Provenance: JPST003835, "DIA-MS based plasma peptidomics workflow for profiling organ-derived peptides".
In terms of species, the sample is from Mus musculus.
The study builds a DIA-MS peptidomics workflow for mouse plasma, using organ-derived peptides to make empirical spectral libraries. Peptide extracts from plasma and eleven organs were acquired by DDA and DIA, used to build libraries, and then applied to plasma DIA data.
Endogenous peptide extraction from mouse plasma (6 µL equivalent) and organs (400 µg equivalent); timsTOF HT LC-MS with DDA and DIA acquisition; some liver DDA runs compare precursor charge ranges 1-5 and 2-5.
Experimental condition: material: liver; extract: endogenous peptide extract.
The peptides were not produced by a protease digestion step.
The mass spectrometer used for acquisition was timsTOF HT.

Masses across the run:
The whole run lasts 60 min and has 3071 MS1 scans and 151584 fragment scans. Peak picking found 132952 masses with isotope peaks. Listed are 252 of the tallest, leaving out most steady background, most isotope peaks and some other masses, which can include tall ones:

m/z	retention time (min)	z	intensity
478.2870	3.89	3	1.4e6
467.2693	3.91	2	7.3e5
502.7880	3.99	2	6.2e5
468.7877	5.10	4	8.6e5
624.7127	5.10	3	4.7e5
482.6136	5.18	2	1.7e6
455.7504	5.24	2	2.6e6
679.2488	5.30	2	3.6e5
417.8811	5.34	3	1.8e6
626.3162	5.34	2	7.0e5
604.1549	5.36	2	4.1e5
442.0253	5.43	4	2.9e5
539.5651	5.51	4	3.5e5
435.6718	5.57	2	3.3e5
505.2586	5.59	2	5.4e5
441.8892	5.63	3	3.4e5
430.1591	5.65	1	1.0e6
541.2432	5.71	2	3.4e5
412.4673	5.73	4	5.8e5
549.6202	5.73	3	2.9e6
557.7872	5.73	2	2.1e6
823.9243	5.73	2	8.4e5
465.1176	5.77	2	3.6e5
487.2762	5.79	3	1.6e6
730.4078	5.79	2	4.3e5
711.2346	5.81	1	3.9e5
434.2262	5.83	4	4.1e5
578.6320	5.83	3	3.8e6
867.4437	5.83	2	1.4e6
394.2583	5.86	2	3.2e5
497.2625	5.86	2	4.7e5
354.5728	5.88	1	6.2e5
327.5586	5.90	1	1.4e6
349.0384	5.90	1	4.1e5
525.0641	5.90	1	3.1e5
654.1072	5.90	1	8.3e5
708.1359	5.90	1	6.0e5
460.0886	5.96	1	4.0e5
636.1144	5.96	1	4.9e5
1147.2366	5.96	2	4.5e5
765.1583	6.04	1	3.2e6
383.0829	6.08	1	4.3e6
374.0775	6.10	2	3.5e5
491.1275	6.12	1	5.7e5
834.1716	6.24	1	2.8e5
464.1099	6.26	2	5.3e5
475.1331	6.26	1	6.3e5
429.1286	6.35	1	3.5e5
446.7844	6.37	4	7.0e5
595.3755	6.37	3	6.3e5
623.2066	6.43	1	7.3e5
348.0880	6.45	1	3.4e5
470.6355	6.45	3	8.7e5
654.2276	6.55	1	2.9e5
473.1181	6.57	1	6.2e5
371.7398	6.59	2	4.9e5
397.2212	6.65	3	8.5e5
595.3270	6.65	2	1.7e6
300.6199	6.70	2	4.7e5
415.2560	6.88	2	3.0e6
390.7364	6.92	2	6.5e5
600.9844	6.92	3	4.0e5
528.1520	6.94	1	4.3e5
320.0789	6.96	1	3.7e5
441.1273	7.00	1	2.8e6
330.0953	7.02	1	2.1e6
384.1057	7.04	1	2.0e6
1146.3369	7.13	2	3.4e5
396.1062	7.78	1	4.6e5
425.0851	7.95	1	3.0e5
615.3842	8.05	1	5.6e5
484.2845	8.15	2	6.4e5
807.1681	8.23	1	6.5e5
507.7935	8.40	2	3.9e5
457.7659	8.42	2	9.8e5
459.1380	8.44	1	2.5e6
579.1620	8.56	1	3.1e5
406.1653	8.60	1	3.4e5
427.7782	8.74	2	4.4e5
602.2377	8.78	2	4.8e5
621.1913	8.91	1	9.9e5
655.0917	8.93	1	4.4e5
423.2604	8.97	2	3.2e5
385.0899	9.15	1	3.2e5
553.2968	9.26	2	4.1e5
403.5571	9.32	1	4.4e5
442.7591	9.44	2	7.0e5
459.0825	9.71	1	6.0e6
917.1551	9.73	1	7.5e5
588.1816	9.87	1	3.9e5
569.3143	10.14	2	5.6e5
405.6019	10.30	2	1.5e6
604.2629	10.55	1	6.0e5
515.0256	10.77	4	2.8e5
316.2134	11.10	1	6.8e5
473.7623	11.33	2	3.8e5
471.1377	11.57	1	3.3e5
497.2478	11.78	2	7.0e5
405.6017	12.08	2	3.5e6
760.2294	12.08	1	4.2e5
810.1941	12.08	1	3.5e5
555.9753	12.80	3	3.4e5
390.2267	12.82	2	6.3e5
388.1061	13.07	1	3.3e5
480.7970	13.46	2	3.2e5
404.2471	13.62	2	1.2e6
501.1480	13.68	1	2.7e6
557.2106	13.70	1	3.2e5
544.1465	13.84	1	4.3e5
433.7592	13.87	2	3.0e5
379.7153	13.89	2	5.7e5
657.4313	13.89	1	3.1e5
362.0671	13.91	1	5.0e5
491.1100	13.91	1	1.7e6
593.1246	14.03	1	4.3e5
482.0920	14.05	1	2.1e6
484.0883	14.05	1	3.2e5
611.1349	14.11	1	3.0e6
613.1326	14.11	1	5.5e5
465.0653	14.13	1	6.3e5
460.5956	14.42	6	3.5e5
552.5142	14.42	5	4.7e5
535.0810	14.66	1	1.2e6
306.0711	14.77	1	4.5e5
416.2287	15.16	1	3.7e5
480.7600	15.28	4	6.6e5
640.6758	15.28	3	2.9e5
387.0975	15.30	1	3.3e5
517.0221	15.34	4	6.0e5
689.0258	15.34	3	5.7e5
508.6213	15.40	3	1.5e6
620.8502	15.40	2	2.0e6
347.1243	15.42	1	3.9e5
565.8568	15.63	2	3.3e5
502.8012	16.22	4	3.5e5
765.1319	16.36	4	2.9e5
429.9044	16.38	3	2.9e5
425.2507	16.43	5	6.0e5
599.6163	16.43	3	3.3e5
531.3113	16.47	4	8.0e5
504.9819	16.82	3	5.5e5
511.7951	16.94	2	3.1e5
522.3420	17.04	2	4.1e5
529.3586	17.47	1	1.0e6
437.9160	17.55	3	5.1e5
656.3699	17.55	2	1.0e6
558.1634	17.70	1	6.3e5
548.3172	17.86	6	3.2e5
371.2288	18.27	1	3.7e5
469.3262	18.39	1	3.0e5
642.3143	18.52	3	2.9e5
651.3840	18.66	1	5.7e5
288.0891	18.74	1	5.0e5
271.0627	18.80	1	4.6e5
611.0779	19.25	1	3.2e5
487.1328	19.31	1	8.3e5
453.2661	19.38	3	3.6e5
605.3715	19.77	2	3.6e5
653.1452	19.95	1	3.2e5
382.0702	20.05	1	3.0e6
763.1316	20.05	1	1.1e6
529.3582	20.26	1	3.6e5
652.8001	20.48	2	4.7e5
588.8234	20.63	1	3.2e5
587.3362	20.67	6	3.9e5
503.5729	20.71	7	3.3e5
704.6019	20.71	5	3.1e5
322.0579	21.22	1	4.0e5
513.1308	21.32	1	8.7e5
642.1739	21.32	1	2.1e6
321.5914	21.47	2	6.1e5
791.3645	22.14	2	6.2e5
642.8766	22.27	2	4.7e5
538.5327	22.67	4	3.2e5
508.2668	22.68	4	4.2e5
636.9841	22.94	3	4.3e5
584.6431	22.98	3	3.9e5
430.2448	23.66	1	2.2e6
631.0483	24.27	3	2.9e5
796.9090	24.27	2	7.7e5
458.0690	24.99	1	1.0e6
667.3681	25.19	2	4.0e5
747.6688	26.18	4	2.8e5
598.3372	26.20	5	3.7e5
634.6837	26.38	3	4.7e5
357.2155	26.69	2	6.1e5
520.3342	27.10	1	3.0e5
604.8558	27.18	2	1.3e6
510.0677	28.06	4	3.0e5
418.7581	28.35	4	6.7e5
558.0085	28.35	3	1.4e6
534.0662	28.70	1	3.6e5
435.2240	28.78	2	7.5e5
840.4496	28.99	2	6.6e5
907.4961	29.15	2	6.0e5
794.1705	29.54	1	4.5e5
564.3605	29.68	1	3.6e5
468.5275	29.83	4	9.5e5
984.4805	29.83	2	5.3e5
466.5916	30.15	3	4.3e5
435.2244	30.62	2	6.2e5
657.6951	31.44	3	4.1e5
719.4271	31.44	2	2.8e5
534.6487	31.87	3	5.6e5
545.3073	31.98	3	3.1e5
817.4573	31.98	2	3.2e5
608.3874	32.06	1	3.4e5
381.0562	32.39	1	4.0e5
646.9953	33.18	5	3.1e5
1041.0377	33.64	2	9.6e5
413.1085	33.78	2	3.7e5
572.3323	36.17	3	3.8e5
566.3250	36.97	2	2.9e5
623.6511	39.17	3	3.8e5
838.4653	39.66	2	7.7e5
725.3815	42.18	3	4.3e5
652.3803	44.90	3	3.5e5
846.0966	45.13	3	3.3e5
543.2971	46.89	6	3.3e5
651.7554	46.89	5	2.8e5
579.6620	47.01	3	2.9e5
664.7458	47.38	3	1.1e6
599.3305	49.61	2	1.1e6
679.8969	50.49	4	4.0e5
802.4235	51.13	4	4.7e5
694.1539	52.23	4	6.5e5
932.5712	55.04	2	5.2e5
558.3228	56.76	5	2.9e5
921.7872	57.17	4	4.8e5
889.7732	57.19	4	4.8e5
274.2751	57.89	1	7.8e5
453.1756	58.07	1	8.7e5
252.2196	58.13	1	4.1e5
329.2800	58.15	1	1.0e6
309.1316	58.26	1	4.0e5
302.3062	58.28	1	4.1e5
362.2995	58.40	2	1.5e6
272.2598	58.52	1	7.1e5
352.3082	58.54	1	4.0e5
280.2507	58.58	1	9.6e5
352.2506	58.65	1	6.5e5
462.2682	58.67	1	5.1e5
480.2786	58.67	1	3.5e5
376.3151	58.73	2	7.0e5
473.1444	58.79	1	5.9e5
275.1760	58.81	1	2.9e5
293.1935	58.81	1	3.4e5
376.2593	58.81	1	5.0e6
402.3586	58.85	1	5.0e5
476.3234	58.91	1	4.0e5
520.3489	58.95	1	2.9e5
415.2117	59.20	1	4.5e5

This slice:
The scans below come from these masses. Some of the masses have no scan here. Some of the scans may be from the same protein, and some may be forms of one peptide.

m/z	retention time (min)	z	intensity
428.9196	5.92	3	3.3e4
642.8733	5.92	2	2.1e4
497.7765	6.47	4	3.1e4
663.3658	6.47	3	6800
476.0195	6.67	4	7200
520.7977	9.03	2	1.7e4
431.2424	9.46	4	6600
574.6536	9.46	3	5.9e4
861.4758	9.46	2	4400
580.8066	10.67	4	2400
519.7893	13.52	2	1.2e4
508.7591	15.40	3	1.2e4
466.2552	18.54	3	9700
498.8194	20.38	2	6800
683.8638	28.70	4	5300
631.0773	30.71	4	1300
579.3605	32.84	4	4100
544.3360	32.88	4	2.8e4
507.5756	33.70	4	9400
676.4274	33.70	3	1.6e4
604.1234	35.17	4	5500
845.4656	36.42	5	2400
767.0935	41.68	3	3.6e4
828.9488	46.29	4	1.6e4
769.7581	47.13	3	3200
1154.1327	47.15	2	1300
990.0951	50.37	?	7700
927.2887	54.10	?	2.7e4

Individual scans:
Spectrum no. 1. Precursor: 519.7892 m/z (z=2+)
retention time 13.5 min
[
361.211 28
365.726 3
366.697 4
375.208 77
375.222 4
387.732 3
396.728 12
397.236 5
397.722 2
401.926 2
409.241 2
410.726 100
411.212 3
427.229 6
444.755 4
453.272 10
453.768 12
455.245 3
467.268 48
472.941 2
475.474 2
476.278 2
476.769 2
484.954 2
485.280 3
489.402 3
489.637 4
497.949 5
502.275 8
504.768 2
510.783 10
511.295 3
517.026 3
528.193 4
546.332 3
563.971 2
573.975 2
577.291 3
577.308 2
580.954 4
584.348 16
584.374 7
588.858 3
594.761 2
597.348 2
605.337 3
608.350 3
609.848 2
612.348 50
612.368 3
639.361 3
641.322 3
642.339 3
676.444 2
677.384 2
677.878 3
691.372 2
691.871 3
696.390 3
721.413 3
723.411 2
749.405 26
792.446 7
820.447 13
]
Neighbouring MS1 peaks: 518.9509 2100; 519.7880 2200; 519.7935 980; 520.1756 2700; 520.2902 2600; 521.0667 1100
Best hit: GERLGVHALS
Confidence: 0.99
Other contenders: none close
Protein: L-lactate dehydrogenase A chain (Ldha, P06151)
Matched peaks:
366.697: b(7)-NH3(2+)
375.208: b(7)(2+)
410.726: b(8)(2+)
427.229: y(4)
467.268: b(9)(2+)
510.783: p-H2O(2+)
612.348: b(6)
721.413: a(7)
749.405: b(7)
792.446: a(8)
820.447: b(8)

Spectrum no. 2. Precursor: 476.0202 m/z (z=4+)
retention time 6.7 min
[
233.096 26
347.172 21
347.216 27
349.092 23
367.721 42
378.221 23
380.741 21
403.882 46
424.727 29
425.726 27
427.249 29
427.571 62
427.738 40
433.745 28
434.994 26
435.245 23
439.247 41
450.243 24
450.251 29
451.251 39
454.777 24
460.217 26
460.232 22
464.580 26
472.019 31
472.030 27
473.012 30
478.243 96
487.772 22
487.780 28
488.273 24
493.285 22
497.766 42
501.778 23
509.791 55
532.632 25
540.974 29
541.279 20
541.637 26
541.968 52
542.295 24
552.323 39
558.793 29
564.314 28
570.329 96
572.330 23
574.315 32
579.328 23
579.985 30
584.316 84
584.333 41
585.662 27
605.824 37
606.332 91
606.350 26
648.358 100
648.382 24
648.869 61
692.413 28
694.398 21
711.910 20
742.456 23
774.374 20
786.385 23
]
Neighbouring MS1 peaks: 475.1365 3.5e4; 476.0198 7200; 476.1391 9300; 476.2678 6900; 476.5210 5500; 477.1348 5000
Best hit: ARSYKKMESKKRELF
Confidence: 0.99
Other contenders: none close
Protein: Thiol S-methyltransferase TMT1B (Tmt1b, Q9DD20)
Matched peaks:
367.721: b(6)(2+)
403.882: b(10)(3+)
424.727: b(7)-NH3(2+)
450.251: a(4)
460.232: b(4)-H2O
478.243: b(4)
497.766: b(8)(2+)
509.791: y(8)-H2O(2+)
541.279: b(9)(2+)
541.637: b(13)(3+)
564.314: y(4)
579.328: b(14)(3+)
584.316: y(9)(2+)
606.332: b(5)
648.358: y(10)(2+)
692.413: y(5)

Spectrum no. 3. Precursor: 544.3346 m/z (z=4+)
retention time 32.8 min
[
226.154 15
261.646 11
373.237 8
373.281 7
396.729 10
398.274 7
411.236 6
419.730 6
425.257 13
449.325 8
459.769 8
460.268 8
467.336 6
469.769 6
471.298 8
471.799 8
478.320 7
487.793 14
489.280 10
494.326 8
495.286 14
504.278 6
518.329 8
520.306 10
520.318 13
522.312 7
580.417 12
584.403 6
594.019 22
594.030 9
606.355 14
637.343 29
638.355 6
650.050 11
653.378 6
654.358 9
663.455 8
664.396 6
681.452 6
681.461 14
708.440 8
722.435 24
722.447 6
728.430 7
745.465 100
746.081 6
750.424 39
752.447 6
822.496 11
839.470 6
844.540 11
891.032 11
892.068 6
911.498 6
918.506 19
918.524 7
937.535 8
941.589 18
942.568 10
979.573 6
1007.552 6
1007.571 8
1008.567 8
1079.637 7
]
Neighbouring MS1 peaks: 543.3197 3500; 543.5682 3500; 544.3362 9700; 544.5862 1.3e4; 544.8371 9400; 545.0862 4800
Best hit: LIPAPRGTGIVSAPVPKKLLM[Oxidation]
Confidence: 0.90
Other contenders: none close
Protein: Small ribosomal subunit protein uS5 (Rps2, P25444)
Matched peaks:
373.237: y(6)(2+)
467.336: int. PKKL
471.298: y(8)(2+)
471.799: y(8)(2+) iso1
487.793: y(19)(4+)
520.318: y(4)
580.417: int. PKKLL
594.019: y(17)(3+)
650.050: y(19)(3+)
663.455: int. PVPKKL
728.430: y(6)-NH3
745.465: y(6)
844.540: y(7)
892.068: b(18)(2+)
941.589: y(8)

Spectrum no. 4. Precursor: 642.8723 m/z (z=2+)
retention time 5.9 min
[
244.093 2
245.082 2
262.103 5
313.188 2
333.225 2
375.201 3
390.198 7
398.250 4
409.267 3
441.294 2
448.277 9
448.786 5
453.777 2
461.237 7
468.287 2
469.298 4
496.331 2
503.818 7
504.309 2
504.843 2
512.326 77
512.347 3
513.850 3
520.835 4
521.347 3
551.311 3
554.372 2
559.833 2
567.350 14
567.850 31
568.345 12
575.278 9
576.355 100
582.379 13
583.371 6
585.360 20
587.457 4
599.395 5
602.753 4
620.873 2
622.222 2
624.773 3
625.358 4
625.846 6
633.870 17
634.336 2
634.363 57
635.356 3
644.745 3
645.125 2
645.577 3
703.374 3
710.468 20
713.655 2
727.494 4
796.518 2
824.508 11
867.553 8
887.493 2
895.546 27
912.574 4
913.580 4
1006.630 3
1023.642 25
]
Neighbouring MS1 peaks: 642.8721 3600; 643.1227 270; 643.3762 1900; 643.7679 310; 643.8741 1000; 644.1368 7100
Best hit: RLQALKNAKQD
Confidence: 0.99
Other contenders: none close
Protein: CAAX prenyl protease 1 homolog (Zmpste24, Q80W54)
Matched peaks:
244.093: y(2)-H2O
262.103: y(2)
313.188: int. LQA
390.198: y(3)
398.250: b(3)
448.277: b(8)(2+)
461.237: y(4)
512.326: b(9)(2+)
567.350: b(10)-H2O(2+)
575.278: y(5)
576.355: b(10)(2+)
633.870: p-H2O(2+)
634.363: p-NH3(2+)
703.374: y(6)
710.468: b(6)
796.518: a(7)
824.508: b(7)
867.553: a(8)
887.493: y(8)
895.546: b(8)
1023.642: b(9)

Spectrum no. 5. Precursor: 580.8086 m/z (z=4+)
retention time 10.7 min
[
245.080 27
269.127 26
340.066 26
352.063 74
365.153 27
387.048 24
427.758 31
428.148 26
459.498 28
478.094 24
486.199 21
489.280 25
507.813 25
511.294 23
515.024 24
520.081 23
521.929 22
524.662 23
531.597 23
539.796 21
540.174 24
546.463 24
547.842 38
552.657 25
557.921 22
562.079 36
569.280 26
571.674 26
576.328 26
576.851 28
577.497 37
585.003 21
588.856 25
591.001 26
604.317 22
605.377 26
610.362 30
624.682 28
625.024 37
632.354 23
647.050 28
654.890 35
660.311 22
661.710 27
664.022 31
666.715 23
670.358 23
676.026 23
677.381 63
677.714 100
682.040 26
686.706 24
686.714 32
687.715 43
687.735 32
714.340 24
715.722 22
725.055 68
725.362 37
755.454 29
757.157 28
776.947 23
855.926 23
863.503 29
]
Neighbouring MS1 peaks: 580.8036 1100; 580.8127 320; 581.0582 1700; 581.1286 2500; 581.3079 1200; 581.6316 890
Best hit: ERVPKKEVKVNKYGDTWDE
Confidence: 0.40
Other contenders: none close
Protein: OCIA domain-containing protein 1 (Ociad1, Q9CRD0), if the peptide is right
Matched peaks:
245.080: y(2)-H2O
269.127: b(2)-NH3
547.842: b(9)(2+)
552.657: b(14)(3+)
588.856: b(10)-NH3(2+)
591.001: b(15)(3+)
610.362: b(5)
624.682: b(16)(3+)
686.706: b(17)(3+)
725.055: b(18)(3+)
855.926: y(14)(2+)

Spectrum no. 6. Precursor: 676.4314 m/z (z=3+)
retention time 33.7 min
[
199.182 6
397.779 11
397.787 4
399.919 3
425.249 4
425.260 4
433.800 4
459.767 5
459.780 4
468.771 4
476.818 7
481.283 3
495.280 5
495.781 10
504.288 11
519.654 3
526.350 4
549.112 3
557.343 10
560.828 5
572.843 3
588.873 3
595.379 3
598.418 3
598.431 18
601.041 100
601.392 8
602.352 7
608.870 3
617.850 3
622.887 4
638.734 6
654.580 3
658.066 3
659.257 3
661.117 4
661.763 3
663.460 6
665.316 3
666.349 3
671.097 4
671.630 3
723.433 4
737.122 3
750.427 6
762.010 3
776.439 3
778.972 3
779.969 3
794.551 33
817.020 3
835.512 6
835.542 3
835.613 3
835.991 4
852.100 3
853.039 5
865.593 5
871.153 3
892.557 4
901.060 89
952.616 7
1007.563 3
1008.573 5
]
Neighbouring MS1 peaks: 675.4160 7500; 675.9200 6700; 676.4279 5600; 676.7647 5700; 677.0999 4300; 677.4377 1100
Compared with scan 3, the neutral mass is about 147.04 Da lighter. Moved by the same mass, divided by the ion's charge: that scan's y(6) to 598.431 (y(5) here), y(8) to 794.551 (y(7) here), y(8)(2+) to 397.779 (y(7)(2+) here), y(19)(3+) to 601.041 (y(18)(3+) here).
Best hit: LIPAPRGTGIVSAPVPKKLL
Confidence: 0.90
Other contenders: none close
Protein: Small ribosomal subunit protein uS5 (Rps2, P25444)
Matched peaks:
199.182: a(2)
397.779: y(7)(2+)
476.818: y(9)(2+)
526.350: y(10)(2+)
572.843: b(12)-H2O(2+)
598.431: y(5)
601.041: y(18)(3+)
638.734: y(19)(3+)
663.460: int. PVPKKL
794.551: y(7)
817.020: y(16)(2+)
865.593: y(8)
892.557: y(18)-NH3(2+)
901.060: y(18)(2+)
952.616: y(9)

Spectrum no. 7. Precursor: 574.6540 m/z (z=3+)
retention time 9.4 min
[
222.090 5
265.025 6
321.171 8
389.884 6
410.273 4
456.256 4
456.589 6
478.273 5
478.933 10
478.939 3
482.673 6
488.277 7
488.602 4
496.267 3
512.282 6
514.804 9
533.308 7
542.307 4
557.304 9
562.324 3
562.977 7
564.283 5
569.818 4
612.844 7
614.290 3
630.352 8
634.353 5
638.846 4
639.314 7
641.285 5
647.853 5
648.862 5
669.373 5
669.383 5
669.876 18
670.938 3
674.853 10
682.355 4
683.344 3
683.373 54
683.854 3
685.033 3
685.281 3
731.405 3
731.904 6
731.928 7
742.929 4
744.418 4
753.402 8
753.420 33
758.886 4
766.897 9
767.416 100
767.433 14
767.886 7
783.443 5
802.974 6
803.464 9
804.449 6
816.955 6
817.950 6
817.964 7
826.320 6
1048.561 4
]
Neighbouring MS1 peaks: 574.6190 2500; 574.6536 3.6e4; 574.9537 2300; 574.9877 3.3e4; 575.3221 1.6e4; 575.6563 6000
Best hit: THTRVSVQRTQAPAVA
Confidence: 0.99
Other contenders: none close
Protein: Small ribosomal subunit protein uS5 (Rps2, P25444)
Matched peaks:
496.267: b(4)
512.282: y(10)-NH3(2+)
533.308: b(9)(2+)
638.846: b(11)-H2O(2+)
647.853: b(11)(2+)
674.853: b(12)-NH3(2+)
682.355: b(6)
683.373: b(12)(2+)
731.904: b(13)(2+)
767.416: b(14)(2+)
816.955: b(15)(2+)
1048.561: b(9)-NH3

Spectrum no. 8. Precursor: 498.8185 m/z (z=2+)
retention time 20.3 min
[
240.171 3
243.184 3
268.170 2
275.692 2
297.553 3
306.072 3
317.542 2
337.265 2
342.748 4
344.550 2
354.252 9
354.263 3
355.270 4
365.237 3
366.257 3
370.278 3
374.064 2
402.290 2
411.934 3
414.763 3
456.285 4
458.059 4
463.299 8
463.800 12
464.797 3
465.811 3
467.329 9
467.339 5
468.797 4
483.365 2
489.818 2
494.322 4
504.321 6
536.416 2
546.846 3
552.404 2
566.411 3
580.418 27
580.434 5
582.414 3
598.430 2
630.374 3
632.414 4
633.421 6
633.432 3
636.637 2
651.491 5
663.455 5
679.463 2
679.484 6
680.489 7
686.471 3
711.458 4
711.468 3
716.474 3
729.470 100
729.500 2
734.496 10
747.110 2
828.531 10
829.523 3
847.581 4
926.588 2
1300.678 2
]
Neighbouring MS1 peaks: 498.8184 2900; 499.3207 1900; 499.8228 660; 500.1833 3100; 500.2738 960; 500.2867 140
Best hit: APVPKKLLM
Confidence: 0.99
Other contenders: none close
Protein: Small ribosomal subunit protein uS5 (Rps2, P25444)
Matched peaks:
240.171: a(3)
268.170: b(3)
354.252: int. PKK
355.270: int. KLL
365.237: y(6)(2+)
463.299: y(8)(2+)
483.365: int. KKLL
489.818: p-H2O(2+)
504.321: y(4)
580.418: int. PKKLL
632.414: y(5)
663.455: int. PVPKKL
716.474: b(7)-H2O
729.470: y(6)
734.496: b(7)
828.531: y(7)
847.581: b(8)

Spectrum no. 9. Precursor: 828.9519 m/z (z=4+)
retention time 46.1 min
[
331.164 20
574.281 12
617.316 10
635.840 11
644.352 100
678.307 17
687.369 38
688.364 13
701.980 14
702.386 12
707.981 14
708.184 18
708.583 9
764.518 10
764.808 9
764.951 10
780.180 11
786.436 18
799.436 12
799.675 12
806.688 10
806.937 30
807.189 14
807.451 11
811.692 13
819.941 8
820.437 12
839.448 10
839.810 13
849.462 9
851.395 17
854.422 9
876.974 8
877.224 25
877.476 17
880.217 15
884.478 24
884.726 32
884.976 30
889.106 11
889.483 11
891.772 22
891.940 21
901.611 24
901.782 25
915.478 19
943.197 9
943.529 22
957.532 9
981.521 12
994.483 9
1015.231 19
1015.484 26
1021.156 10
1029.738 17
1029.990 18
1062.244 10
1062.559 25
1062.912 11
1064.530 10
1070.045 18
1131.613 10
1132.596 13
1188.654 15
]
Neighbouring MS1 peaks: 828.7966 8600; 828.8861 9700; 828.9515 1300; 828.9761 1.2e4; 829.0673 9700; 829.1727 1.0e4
Best hit: no confident match

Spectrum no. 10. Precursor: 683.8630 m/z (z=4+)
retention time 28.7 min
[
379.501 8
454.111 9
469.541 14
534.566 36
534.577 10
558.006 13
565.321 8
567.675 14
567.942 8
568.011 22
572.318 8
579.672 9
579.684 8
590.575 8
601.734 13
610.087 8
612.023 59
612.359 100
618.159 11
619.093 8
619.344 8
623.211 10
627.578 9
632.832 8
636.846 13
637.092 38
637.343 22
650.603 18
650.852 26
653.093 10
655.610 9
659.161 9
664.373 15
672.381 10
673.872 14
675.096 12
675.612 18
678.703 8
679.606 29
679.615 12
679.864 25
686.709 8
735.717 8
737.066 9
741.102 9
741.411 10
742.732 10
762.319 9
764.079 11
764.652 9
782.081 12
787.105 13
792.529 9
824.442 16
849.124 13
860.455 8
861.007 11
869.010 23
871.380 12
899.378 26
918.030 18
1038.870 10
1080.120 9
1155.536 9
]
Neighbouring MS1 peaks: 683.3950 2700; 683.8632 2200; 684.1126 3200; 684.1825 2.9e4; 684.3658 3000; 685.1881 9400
Best hit: STWHYSHPPLLERLQALKNAKQD
Confidence: 0.60
Other contenders: none close
Protein: CAAX prenyl protease 1 homolog (Zmpste24, Q80W54), if the peptide is right
Matched peaks:
579.672: y(15)(3+)
612.023: y(16)(3+)
612.359: y(16)(3+) iso1
636.846: y(21)(4+)
637.092: y(21)(4+) iso1
637.343: y(21)(4+) iso2
679.606: p-NH3(4+)
686.709: y(18)(3+)
762.319: b(6)
824.442: b(21)(3+)
869.010: y(15)(2+)
871.380: a(7)
899.378: b(7)

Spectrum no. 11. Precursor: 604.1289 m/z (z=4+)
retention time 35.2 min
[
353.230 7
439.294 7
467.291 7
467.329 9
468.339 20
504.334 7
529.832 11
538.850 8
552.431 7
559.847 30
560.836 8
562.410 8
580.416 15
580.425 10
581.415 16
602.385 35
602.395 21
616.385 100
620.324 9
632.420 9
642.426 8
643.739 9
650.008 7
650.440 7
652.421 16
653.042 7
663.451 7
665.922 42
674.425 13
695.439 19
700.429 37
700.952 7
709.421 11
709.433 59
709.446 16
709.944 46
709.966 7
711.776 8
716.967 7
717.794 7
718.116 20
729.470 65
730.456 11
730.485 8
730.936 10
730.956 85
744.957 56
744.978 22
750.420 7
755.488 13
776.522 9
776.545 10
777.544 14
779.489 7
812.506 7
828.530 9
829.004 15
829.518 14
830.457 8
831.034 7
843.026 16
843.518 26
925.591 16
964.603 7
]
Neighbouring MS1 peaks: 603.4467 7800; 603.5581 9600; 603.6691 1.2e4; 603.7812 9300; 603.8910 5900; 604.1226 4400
Compared with scan 8, this peptide measures about 1416.86 Da heavier. The peaks in common include that scan's y(5), y(6) and y(7).
Best hit: VRLIPAPRGTGIVSAPVPKKLLM
Confidence: 0.99
Other contenders: none close
Protein: Small ribosomal subunit protein uS5 (Rps2, P25444)
Matched peaks:
559.847: b(11)(2+)
616.385: b(12)(2+)
632.420: y(5)
650.440: b(6)
665.922: b(13)(2+)
700.429: b(14)-H2O(2+)
709.433: b(14)(2+)
717.794: b(21)(3+)
729.470: y(6)
730.456: b(7)-NH3
744.957: b(15)(2+)
755.488: b(22)(3+)
828.530: y(7)
843.026: b(17)(2+)
925.591: y(8)

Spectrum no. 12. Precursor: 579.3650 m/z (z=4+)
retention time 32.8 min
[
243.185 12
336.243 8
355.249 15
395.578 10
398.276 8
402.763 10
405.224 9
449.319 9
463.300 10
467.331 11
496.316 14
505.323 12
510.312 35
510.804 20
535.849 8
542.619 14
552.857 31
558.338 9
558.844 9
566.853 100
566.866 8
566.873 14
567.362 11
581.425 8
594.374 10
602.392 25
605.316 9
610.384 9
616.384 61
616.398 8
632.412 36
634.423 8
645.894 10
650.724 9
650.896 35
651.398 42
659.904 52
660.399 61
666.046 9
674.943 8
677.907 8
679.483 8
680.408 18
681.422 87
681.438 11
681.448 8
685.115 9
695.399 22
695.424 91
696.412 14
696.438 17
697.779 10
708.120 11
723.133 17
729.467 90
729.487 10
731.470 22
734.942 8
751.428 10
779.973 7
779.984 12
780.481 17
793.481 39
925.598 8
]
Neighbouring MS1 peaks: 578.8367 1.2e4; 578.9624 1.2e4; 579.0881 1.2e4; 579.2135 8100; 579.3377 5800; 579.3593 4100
Compared with scan 11, the neutral mass is about 99.06 Da lighter. The peaks in common include that scan's y(5), y(6) and y(8). Shifted by that mass, divided by the ion's charge: that scan's b(11)(2+) to 510.312 (b(10)(2+) here), b(12)(2+) to 566.853 (b(11)(2+) here), b(13)(2+) to 616.384 (b(12)(2+) here), b(14)(2+) to 659.904 (b(13)(2+) here), b(15)(2+) to 695.424 (b(14)(2+) here).
Best hit: RLIPAPRGTGIVSAPVPKKLLM
Confidence: 0.90
Other contenders: none close
Protein: Small ribosomal subunit protein uS5 (Rps2, P25444)
Matched peaks:
402.763: b(7)(2+)
463.300: y(8)(2+)
510.312: b(10)(2+)
558.338: b(11)-NH3(2+)
558.844: b(11)-NH3(2+) iso1
566.853: b(11)(2+)
616.384: b(12)(2+)
632.412: y(5)
650.896: b(13)-H2O(2+)
651.398: b(13)-NH3(2+)
659.904: b(13)(2+)
695.424: b(14)(2+)
729.467: y(6)
734.942: b(15)-H2O(2+)
793.481: b(16)(2+)
925.598: y(8)

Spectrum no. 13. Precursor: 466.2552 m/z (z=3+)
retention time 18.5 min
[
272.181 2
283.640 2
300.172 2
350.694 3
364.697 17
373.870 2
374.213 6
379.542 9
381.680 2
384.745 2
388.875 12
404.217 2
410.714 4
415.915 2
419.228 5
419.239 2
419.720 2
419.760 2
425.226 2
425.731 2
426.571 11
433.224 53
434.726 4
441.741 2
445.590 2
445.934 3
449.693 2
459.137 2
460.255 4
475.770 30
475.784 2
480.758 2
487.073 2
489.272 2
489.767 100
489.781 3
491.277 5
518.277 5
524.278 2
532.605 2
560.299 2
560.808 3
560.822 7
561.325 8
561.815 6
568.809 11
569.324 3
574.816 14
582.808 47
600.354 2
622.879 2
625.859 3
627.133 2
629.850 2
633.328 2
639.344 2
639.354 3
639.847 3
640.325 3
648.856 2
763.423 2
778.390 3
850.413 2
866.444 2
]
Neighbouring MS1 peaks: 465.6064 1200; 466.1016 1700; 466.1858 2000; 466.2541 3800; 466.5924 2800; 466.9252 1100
Best hit: RGRTGAEHLWLT
Confidence: 0.99
Other contenders: none close
Protein: rRNA methyltransferase 2, mitochondrial (Mrm2, Q9CPY0)
Matched peaks:
300.172: b(6)(2+)
364.697: b(7)(2+)
419.228: y(3)
433.224: b(8)(2+)
460.255: p-H2O(3+)
480.758: b(9)-H2O(2+)
489.767: b(9)(2+)
582.808: b(10)(2+)
639.344: b(11)(2+)
639.847: b(11)(2+) iso1

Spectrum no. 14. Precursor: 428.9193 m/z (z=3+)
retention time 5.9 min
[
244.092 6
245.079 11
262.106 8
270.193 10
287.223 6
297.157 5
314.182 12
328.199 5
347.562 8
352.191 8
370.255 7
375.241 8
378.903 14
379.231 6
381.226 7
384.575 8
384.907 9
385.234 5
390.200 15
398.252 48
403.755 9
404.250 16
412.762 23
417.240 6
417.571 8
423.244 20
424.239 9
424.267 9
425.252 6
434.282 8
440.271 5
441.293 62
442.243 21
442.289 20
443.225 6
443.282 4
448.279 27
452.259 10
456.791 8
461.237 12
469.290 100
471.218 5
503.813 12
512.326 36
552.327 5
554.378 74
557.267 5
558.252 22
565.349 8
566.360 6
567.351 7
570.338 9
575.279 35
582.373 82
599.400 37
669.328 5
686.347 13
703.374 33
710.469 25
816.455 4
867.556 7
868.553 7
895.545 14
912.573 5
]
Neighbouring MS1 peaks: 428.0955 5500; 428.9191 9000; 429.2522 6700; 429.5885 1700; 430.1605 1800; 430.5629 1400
Same neutral mass as scan 4, in a different charge state and at about the same time. Recurring here: that scan's b(8), b(8)(2+), b(9)(2+), y(2), y(3), y(4), y(5) and y(6).
Best hit: RLQALKNAKQD
Confidence: 0.99
Other contenders: none close
Protein: CAAX prenyl protease 1 homolog (Zmpste24, Q80W54)
Matched peaks:
244.092: y(2)-H2O
245.079: y(2)-NH3
262.106: y(2)
270.193: b(2)
314.182: int. KNA
328.199: int. AKQ
352.191: y(6)(2+)
370.255: a(3)
381.226: b(3)-NH3
390.200: y(3)
398.252: b(3)
403.755: b(7)-H2O(2+)
404.250: b(7)-NH3(2+)
412.762: b(7)(2+)
423.244: p-NH3(3+)
441.293: a(4)
442.243: int. NAKQ
443.225: y(4)-H2O
448.279: b(8)(2+)
452.259: b(4)-NH3
461.237: y(4)
469.290: b(4)
503.813: b(9)-NH3(2+)
512.326: b(9)(2+)
554.378: a(5)
557.267: y(5)-H2O
558.252: y(5)-NH3
565.349: b(5)-NH3
567.351: b(10)-H2O(2+)
575.279: y(5)
582.373: b(5)
686.347: y(6)-NH3
703.374: y(6)
710.469: b(6)
816.455: y(7)
867.556: a(8)
868.553: a(8) iso1
895.545: b(8)

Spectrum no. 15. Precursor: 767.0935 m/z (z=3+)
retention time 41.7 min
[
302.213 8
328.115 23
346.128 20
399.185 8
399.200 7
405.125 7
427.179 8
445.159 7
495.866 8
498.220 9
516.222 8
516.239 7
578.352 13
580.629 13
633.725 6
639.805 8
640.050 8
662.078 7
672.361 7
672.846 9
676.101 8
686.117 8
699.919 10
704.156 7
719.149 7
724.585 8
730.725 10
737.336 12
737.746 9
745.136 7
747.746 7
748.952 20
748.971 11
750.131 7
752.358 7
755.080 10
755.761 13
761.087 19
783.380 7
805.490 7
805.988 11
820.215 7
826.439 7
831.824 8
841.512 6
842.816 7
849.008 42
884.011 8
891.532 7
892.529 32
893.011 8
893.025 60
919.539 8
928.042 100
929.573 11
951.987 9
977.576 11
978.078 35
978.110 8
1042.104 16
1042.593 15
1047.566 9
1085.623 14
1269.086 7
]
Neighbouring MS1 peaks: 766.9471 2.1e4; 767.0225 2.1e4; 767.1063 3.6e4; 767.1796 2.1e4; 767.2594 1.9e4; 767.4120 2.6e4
Best hit: ESEVASSLVLERSLNRVQLLG
Confidence: 0.99
Other contenders: none close
Protein: Single-stranded DNA-binding protein, mitochondrial (Ssbp1, Q9CYR0)
Matched peaks:
302.213: y(3)
328.115: b(3)-H2O
346.128: b(3)
427.179: b(4)-H2O
498.220: b(5)-H2O
516.222: b(5)
578.352: y(10)(2+)
748.952: y(13)(2+)
761.087: p-H2O(3+)
805.490: y(14)(2+)
805.988: y(14)(2+) iso1
849.008: y(15)(2+)
884.011: y(16)-NH3(2+)
892.529: y(16)(2+)
893.025: y(16)(2+) iso1
919.539: y(17)-NH3(2+)
928.042: y(17)(2+)
977.576: y(18)(2+)
1042.104: y(19)(2+)
1047.566: b(19)-NH3(2+)
1085.623: y(20)(2+)

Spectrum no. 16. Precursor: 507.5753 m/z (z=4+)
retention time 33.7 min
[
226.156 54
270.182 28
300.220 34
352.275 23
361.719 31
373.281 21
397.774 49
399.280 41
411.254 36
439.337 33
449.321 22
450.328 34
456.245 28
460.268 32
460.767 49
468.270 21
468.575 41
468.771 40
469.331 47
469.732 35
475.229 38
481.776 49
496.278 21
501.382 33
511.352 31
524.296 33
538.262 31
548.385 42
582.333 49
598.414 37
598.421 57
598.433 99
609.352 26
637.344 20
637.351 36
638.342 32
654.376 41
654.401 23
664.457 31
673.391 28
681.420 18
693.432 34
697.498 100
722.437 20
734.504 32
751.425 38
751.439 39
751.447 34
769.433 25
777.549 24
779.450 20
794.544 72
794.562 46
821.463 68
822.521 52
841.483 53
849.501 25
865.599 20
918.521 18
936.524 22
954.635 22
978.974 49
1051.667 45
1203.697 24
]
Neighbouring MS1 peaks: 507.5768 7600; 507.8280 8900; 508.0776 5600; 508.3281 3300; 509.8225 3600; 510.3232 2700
The same neutral mass as scan 6, in a different charge state and at about the same time. The peaks in common include that scan's y(5), y(7), y(7)(2+) and y(8).
Best hit: LIPAPRGTGIVSAPVPKKLL
Confidence: 0.90
Other contenders: none close
Protein: Small ribosomal subunit protein uS5 (Rps2, P25444)
Matched peaks:
373.281: y(3)
397.774: y(7)(2+)
501.382: y(4)
598.433: y(5)
681.420: y(14)-H2O(2+)
697.498: y(6)
794.544: y(7)
865.599: y(8)
1051.667: y(10)

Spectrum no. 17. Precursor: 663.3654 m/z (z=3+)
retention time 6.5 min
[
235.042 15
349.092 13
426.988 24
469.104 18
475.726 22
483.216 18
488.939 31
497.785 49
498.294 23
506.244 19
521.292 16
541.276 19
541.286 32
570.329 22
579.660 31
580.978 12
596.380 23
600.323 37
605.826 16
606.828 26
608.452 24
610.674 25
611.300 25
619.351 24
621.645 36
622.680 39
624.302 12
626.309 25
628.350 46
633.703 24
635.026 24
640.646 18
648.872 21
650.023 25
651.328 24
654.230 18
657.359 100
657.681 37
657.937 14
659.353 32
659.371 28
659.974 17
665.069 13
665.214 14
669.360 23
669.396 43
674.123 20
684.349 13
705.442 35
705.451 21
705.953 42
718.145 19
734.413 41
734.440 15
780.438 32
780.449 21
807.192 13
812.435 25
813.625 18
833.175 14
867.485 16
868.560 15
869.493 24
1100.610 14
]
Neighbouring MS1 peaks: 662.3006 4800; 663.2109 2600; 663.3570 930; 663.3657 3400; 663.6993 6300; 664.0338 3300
Best hit: ARSYKKMESKKRELFS
Confidence: 0.90
Other contenders: none close
Protein: Thiol S-methyltransferase TMT1B (Tmt1b, Q9DD20)
Matched peaks:
497.785: y(8)(2+)
541.276: b(9)(2+)
657.359: p-H2O(3+)
657.681: p-NH3(3+)
669.360: b(11)(2+)
734.440: b(6)

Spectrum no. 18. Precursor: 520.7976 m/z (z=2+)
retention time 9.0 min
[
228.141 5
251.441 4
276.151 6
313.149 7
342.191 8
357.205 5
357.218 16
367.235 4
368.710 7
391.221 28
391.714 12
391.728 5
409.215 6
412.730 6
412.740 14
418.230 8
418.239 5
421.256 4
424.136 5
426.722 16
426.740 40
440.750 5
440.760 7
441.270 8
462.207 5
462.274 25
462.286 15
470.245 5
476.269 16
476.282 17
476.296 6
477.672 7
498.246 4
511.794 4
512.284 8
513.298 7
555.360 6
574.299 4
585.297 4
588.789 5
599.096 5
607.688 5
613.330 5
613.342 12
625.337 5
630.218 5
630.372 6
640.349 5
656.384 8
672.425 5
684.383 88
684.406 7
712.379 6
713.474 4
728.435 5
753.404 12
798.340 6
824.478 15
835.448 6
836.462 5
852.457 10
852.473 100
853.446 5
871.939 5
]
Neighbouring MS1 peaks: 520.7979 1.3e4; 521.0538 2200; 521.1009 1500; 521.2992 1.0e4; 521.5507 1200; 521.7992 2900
Against scan 7, the neutral mass is about 681.36 Da lighter. Shifted by that mass, divided by the ion's charge: that scan's b(13)(2+) to 391.221 (b(7)(2+) here), b(14)(2+) to 426.740 (b(8)(2+) here), b(15)(2+) to 476.269 (b(9)(2+) here).
Best hit: VQRTQAPAVA
Confidence: 0.99
Other contenders: none close
Protein: Small ribosomal subunit protein uS5 (Rps2, P25444)
Matched peaks:
357.218: y(4)
391.221: b(7)(2+)
418.230: b(8)-NH3(2+)
426.740: b(8)(2+)
476.269: b(9)(2+)
511.794: p-H2O(2+)
512.284: p-NH3(2+)
613.342: b(5)
656.384: a(6)
684.383: b(6)
824.478: a(8)
835.448: b(8)-NH3
852.473: b(8)

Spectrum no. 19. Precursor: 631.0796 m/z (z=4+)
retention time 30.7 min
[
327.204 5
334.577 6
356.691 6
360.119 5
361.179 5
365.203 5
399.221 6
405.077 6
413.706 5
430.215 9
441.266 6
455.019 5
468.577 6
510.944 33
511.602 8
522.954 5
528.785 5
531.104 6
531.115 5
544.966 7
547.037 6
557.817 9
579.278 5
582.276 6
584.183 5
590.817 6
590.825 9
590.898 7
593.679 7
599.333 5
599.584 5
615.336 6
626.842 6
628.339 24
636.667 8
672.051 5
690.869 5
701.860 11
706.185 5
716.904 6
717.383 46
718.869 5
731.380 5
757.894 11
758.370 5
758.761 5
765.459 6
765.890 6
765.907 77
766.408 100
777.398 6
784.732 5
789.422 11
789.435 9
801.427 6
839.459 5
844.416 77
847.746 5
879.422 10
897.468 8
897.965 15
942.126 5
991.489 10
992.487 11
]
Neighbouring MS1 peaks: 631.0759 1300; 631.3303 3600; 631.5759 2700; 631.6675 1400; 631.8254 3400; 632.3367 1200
Best hit: [Acetyl]-ATRGTVTDFPGFDGRADAEVLRK
Confidence: 0.90
Other contenders: none close
Protein: Annexin A5 (Anxa5, P48036)
Matched peaks:
356.691: b(7)-NH3(2+)
365.203: b(7)(2+)
413.706: b(8)-H2O(2+)
510.944: y(14)(3+)
557.817: y(10)(2+)
615.336: y(11)(2+)
628.339: b(6)
717.383: y(13)(2+)
765.907: y(14)(2+)
766.408: y(14)(2+) iso1
844.416: b(8)
991.489: b(9)
992.487: b(9) iso1

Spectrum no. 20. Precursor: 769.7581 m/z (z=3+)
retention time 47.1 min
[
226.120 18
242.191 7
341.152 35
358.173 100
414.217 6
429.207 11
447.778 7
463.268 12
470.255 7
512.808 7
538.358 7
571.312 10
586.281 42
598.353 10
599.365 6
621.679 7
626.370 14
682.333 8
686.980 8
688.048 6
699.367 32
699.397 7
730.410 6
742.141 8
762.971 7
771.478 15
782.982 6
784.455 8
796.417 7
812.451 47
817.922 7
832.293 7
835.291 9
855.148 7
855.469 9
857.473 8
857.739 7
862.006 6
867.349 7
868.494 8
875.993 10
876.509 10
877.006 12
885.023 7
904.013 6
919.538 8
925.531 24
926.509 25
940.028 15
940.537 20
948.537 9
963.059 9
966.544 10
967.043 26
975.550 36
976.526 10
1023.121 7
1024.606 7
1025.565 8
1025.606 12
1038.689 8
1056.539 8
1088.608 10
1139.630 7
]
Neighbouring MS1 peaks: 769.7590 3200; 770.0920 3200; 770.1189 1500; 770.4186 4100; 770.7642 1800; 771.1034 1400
Best hit: [Acetyl]-ATLKDQLIVNLLKEEQAPQN
Confidence: 0.99
Other contenders: none close
Protein: L-lactate dehydrogenase A chain (Ldha, P06151)
Matched peaks:
226.120: int. PQ
341.152: y(3)-NH3
358.173: y(3)
429.207: y(4)
463.268: b(8)(2+)
512.808: b(9)(2+)
571.312: b(5)
626.370: b(11)(2+)
682.333: b(6)-NH3
699.367: b(6)
784.455: a(7)
812.451: b(7)
875.993: b(15)(2+)
925.531: b(8)
926.509: y(16)(2+)
940.028: b(16)(2+)
940.537: b(16)(2+) iso1
966.544: b(17)-H2O(2+)
967.043: b(17)-NH3(2+)
975.550: b(17)(2+)
1024.606: b(9)
1056.539: y(9)
1088.608: y(19)-H2O(2+)

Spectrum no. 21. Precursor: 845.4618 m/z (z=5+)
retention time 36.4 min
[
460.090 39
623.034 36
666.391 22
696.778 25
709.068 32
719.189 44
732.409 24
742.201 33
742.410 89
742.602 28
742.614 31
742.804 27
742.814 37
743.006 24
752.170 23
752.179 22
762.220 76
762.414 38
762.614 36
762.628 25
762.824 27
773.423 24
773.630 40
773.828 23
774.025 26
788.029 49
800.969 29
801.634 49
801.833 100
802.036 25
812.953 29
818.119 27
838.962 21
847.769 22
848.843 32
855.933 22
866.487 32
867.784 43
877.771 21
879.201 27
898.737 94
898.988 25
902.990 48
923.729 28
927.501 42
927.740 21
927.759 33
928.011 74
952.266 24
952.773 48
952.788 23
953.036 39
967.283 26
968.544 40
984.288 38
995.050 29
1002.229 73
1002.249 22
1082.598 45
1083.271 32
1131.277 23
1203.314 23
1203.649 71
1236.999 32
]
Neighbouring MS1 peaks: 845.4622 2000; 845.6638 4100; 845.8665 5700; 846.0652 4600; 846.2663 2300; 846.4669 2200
Best hit: no confident match

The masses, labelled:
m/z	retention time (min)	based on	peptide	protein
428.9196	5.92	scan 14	RLQALKNAKQD	Zmpste24
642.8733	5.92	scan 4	RLQALKNAKQD	Zmpste24
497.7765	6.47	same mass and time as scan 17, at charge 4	ARSYKKMESKKRELFS	Tmt1b
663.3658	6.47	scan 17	ARSYKKMESKKRELFS	Tmt1b
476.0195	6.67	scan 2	ARSYKKMESKKRELF	Tmt1b
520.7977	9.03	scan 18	VQRTQAPAVA	Rps2
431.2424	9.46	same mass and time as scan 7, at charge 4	THTRVSVQRTQAPAVA	Rps2
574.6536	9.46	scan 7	THTRVSVQRTQAPAVA	Rps2
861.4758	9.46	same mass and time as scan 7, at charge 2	THTRVSVQRTQAPAVA	Rps2
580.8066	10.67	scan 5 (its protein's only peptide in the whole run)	ERVPKKEVKVNKYGDTWDE (only a guess)	Ociad1, if the peptide is right (rests on one peptide)
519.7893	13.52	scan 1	GERLGVHALS	Ldha
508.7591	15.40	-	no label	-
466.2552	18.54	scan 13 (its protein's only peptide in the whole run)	RGRTGAEHLWLT	Mrm2 (rests on one peptide)
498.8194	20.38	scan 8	APVPKKLLM	Rps2
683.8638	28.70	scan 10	STWHYSHPPLLERLQALKNAKQD (uncertain)	Zmpste24, if the peptide is right
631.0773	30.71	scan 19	[Acetyl]-ATRGTVTDFPGFDGRADAEVLRK	Anxa5
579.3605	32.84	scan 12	RLIPAPRGTGIVSAPVPKKLLM	Rps2
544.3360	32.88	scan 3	LIPAPRGTGIVSAPVPKKLLM[Oxidation]	Rps2
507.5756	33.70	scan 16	LIPAPRGTGIVSAPVPKKLL	Rps2
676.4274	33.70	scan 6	LIPAPRGTGIVSAPVPKKLL	Rps2
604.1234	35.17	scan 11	VRLIPAPRGTGIVSAPVPKKLLM	Rps2
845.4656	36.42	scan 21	no label	-
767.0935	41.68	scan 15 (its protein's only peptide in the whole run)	ESEVASSLVLERSLNRVQLLG	Ssbp1 (rests on one peptide)
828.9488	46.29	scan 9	no label	-
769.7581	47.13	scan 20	[Acetyl]-ATLKDQLIVNLLKEEQAPQN	Ldha
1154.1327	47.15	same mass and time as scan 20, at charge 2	[Acetyl]-ATLKDQLIVNLLKEEQAPQN	Ldha
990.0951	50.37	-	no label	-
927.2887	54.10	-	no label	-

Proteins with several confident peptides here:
- Scans 1 and 20: 2 peptides of L-lactate dehydrogenase A chain (Ldha, P06151). These scans cover residues 2-21 and 175-184 of its 332 residues.
- Scans 2 and 17: 2 peptides of Thiol S-methyltransferase TMT1B (Tmt1b, Q9DD20). These scans cover residues 45-60 of its 244 residues.
- Scans 3, 6, 7, 8, 11, 12, 16 and 18: 7 peptides of Small ribosomal subunit protein uS5 (Rps2, P25444). These scans cover residues 193-215 and 276-291 of its 293 residues.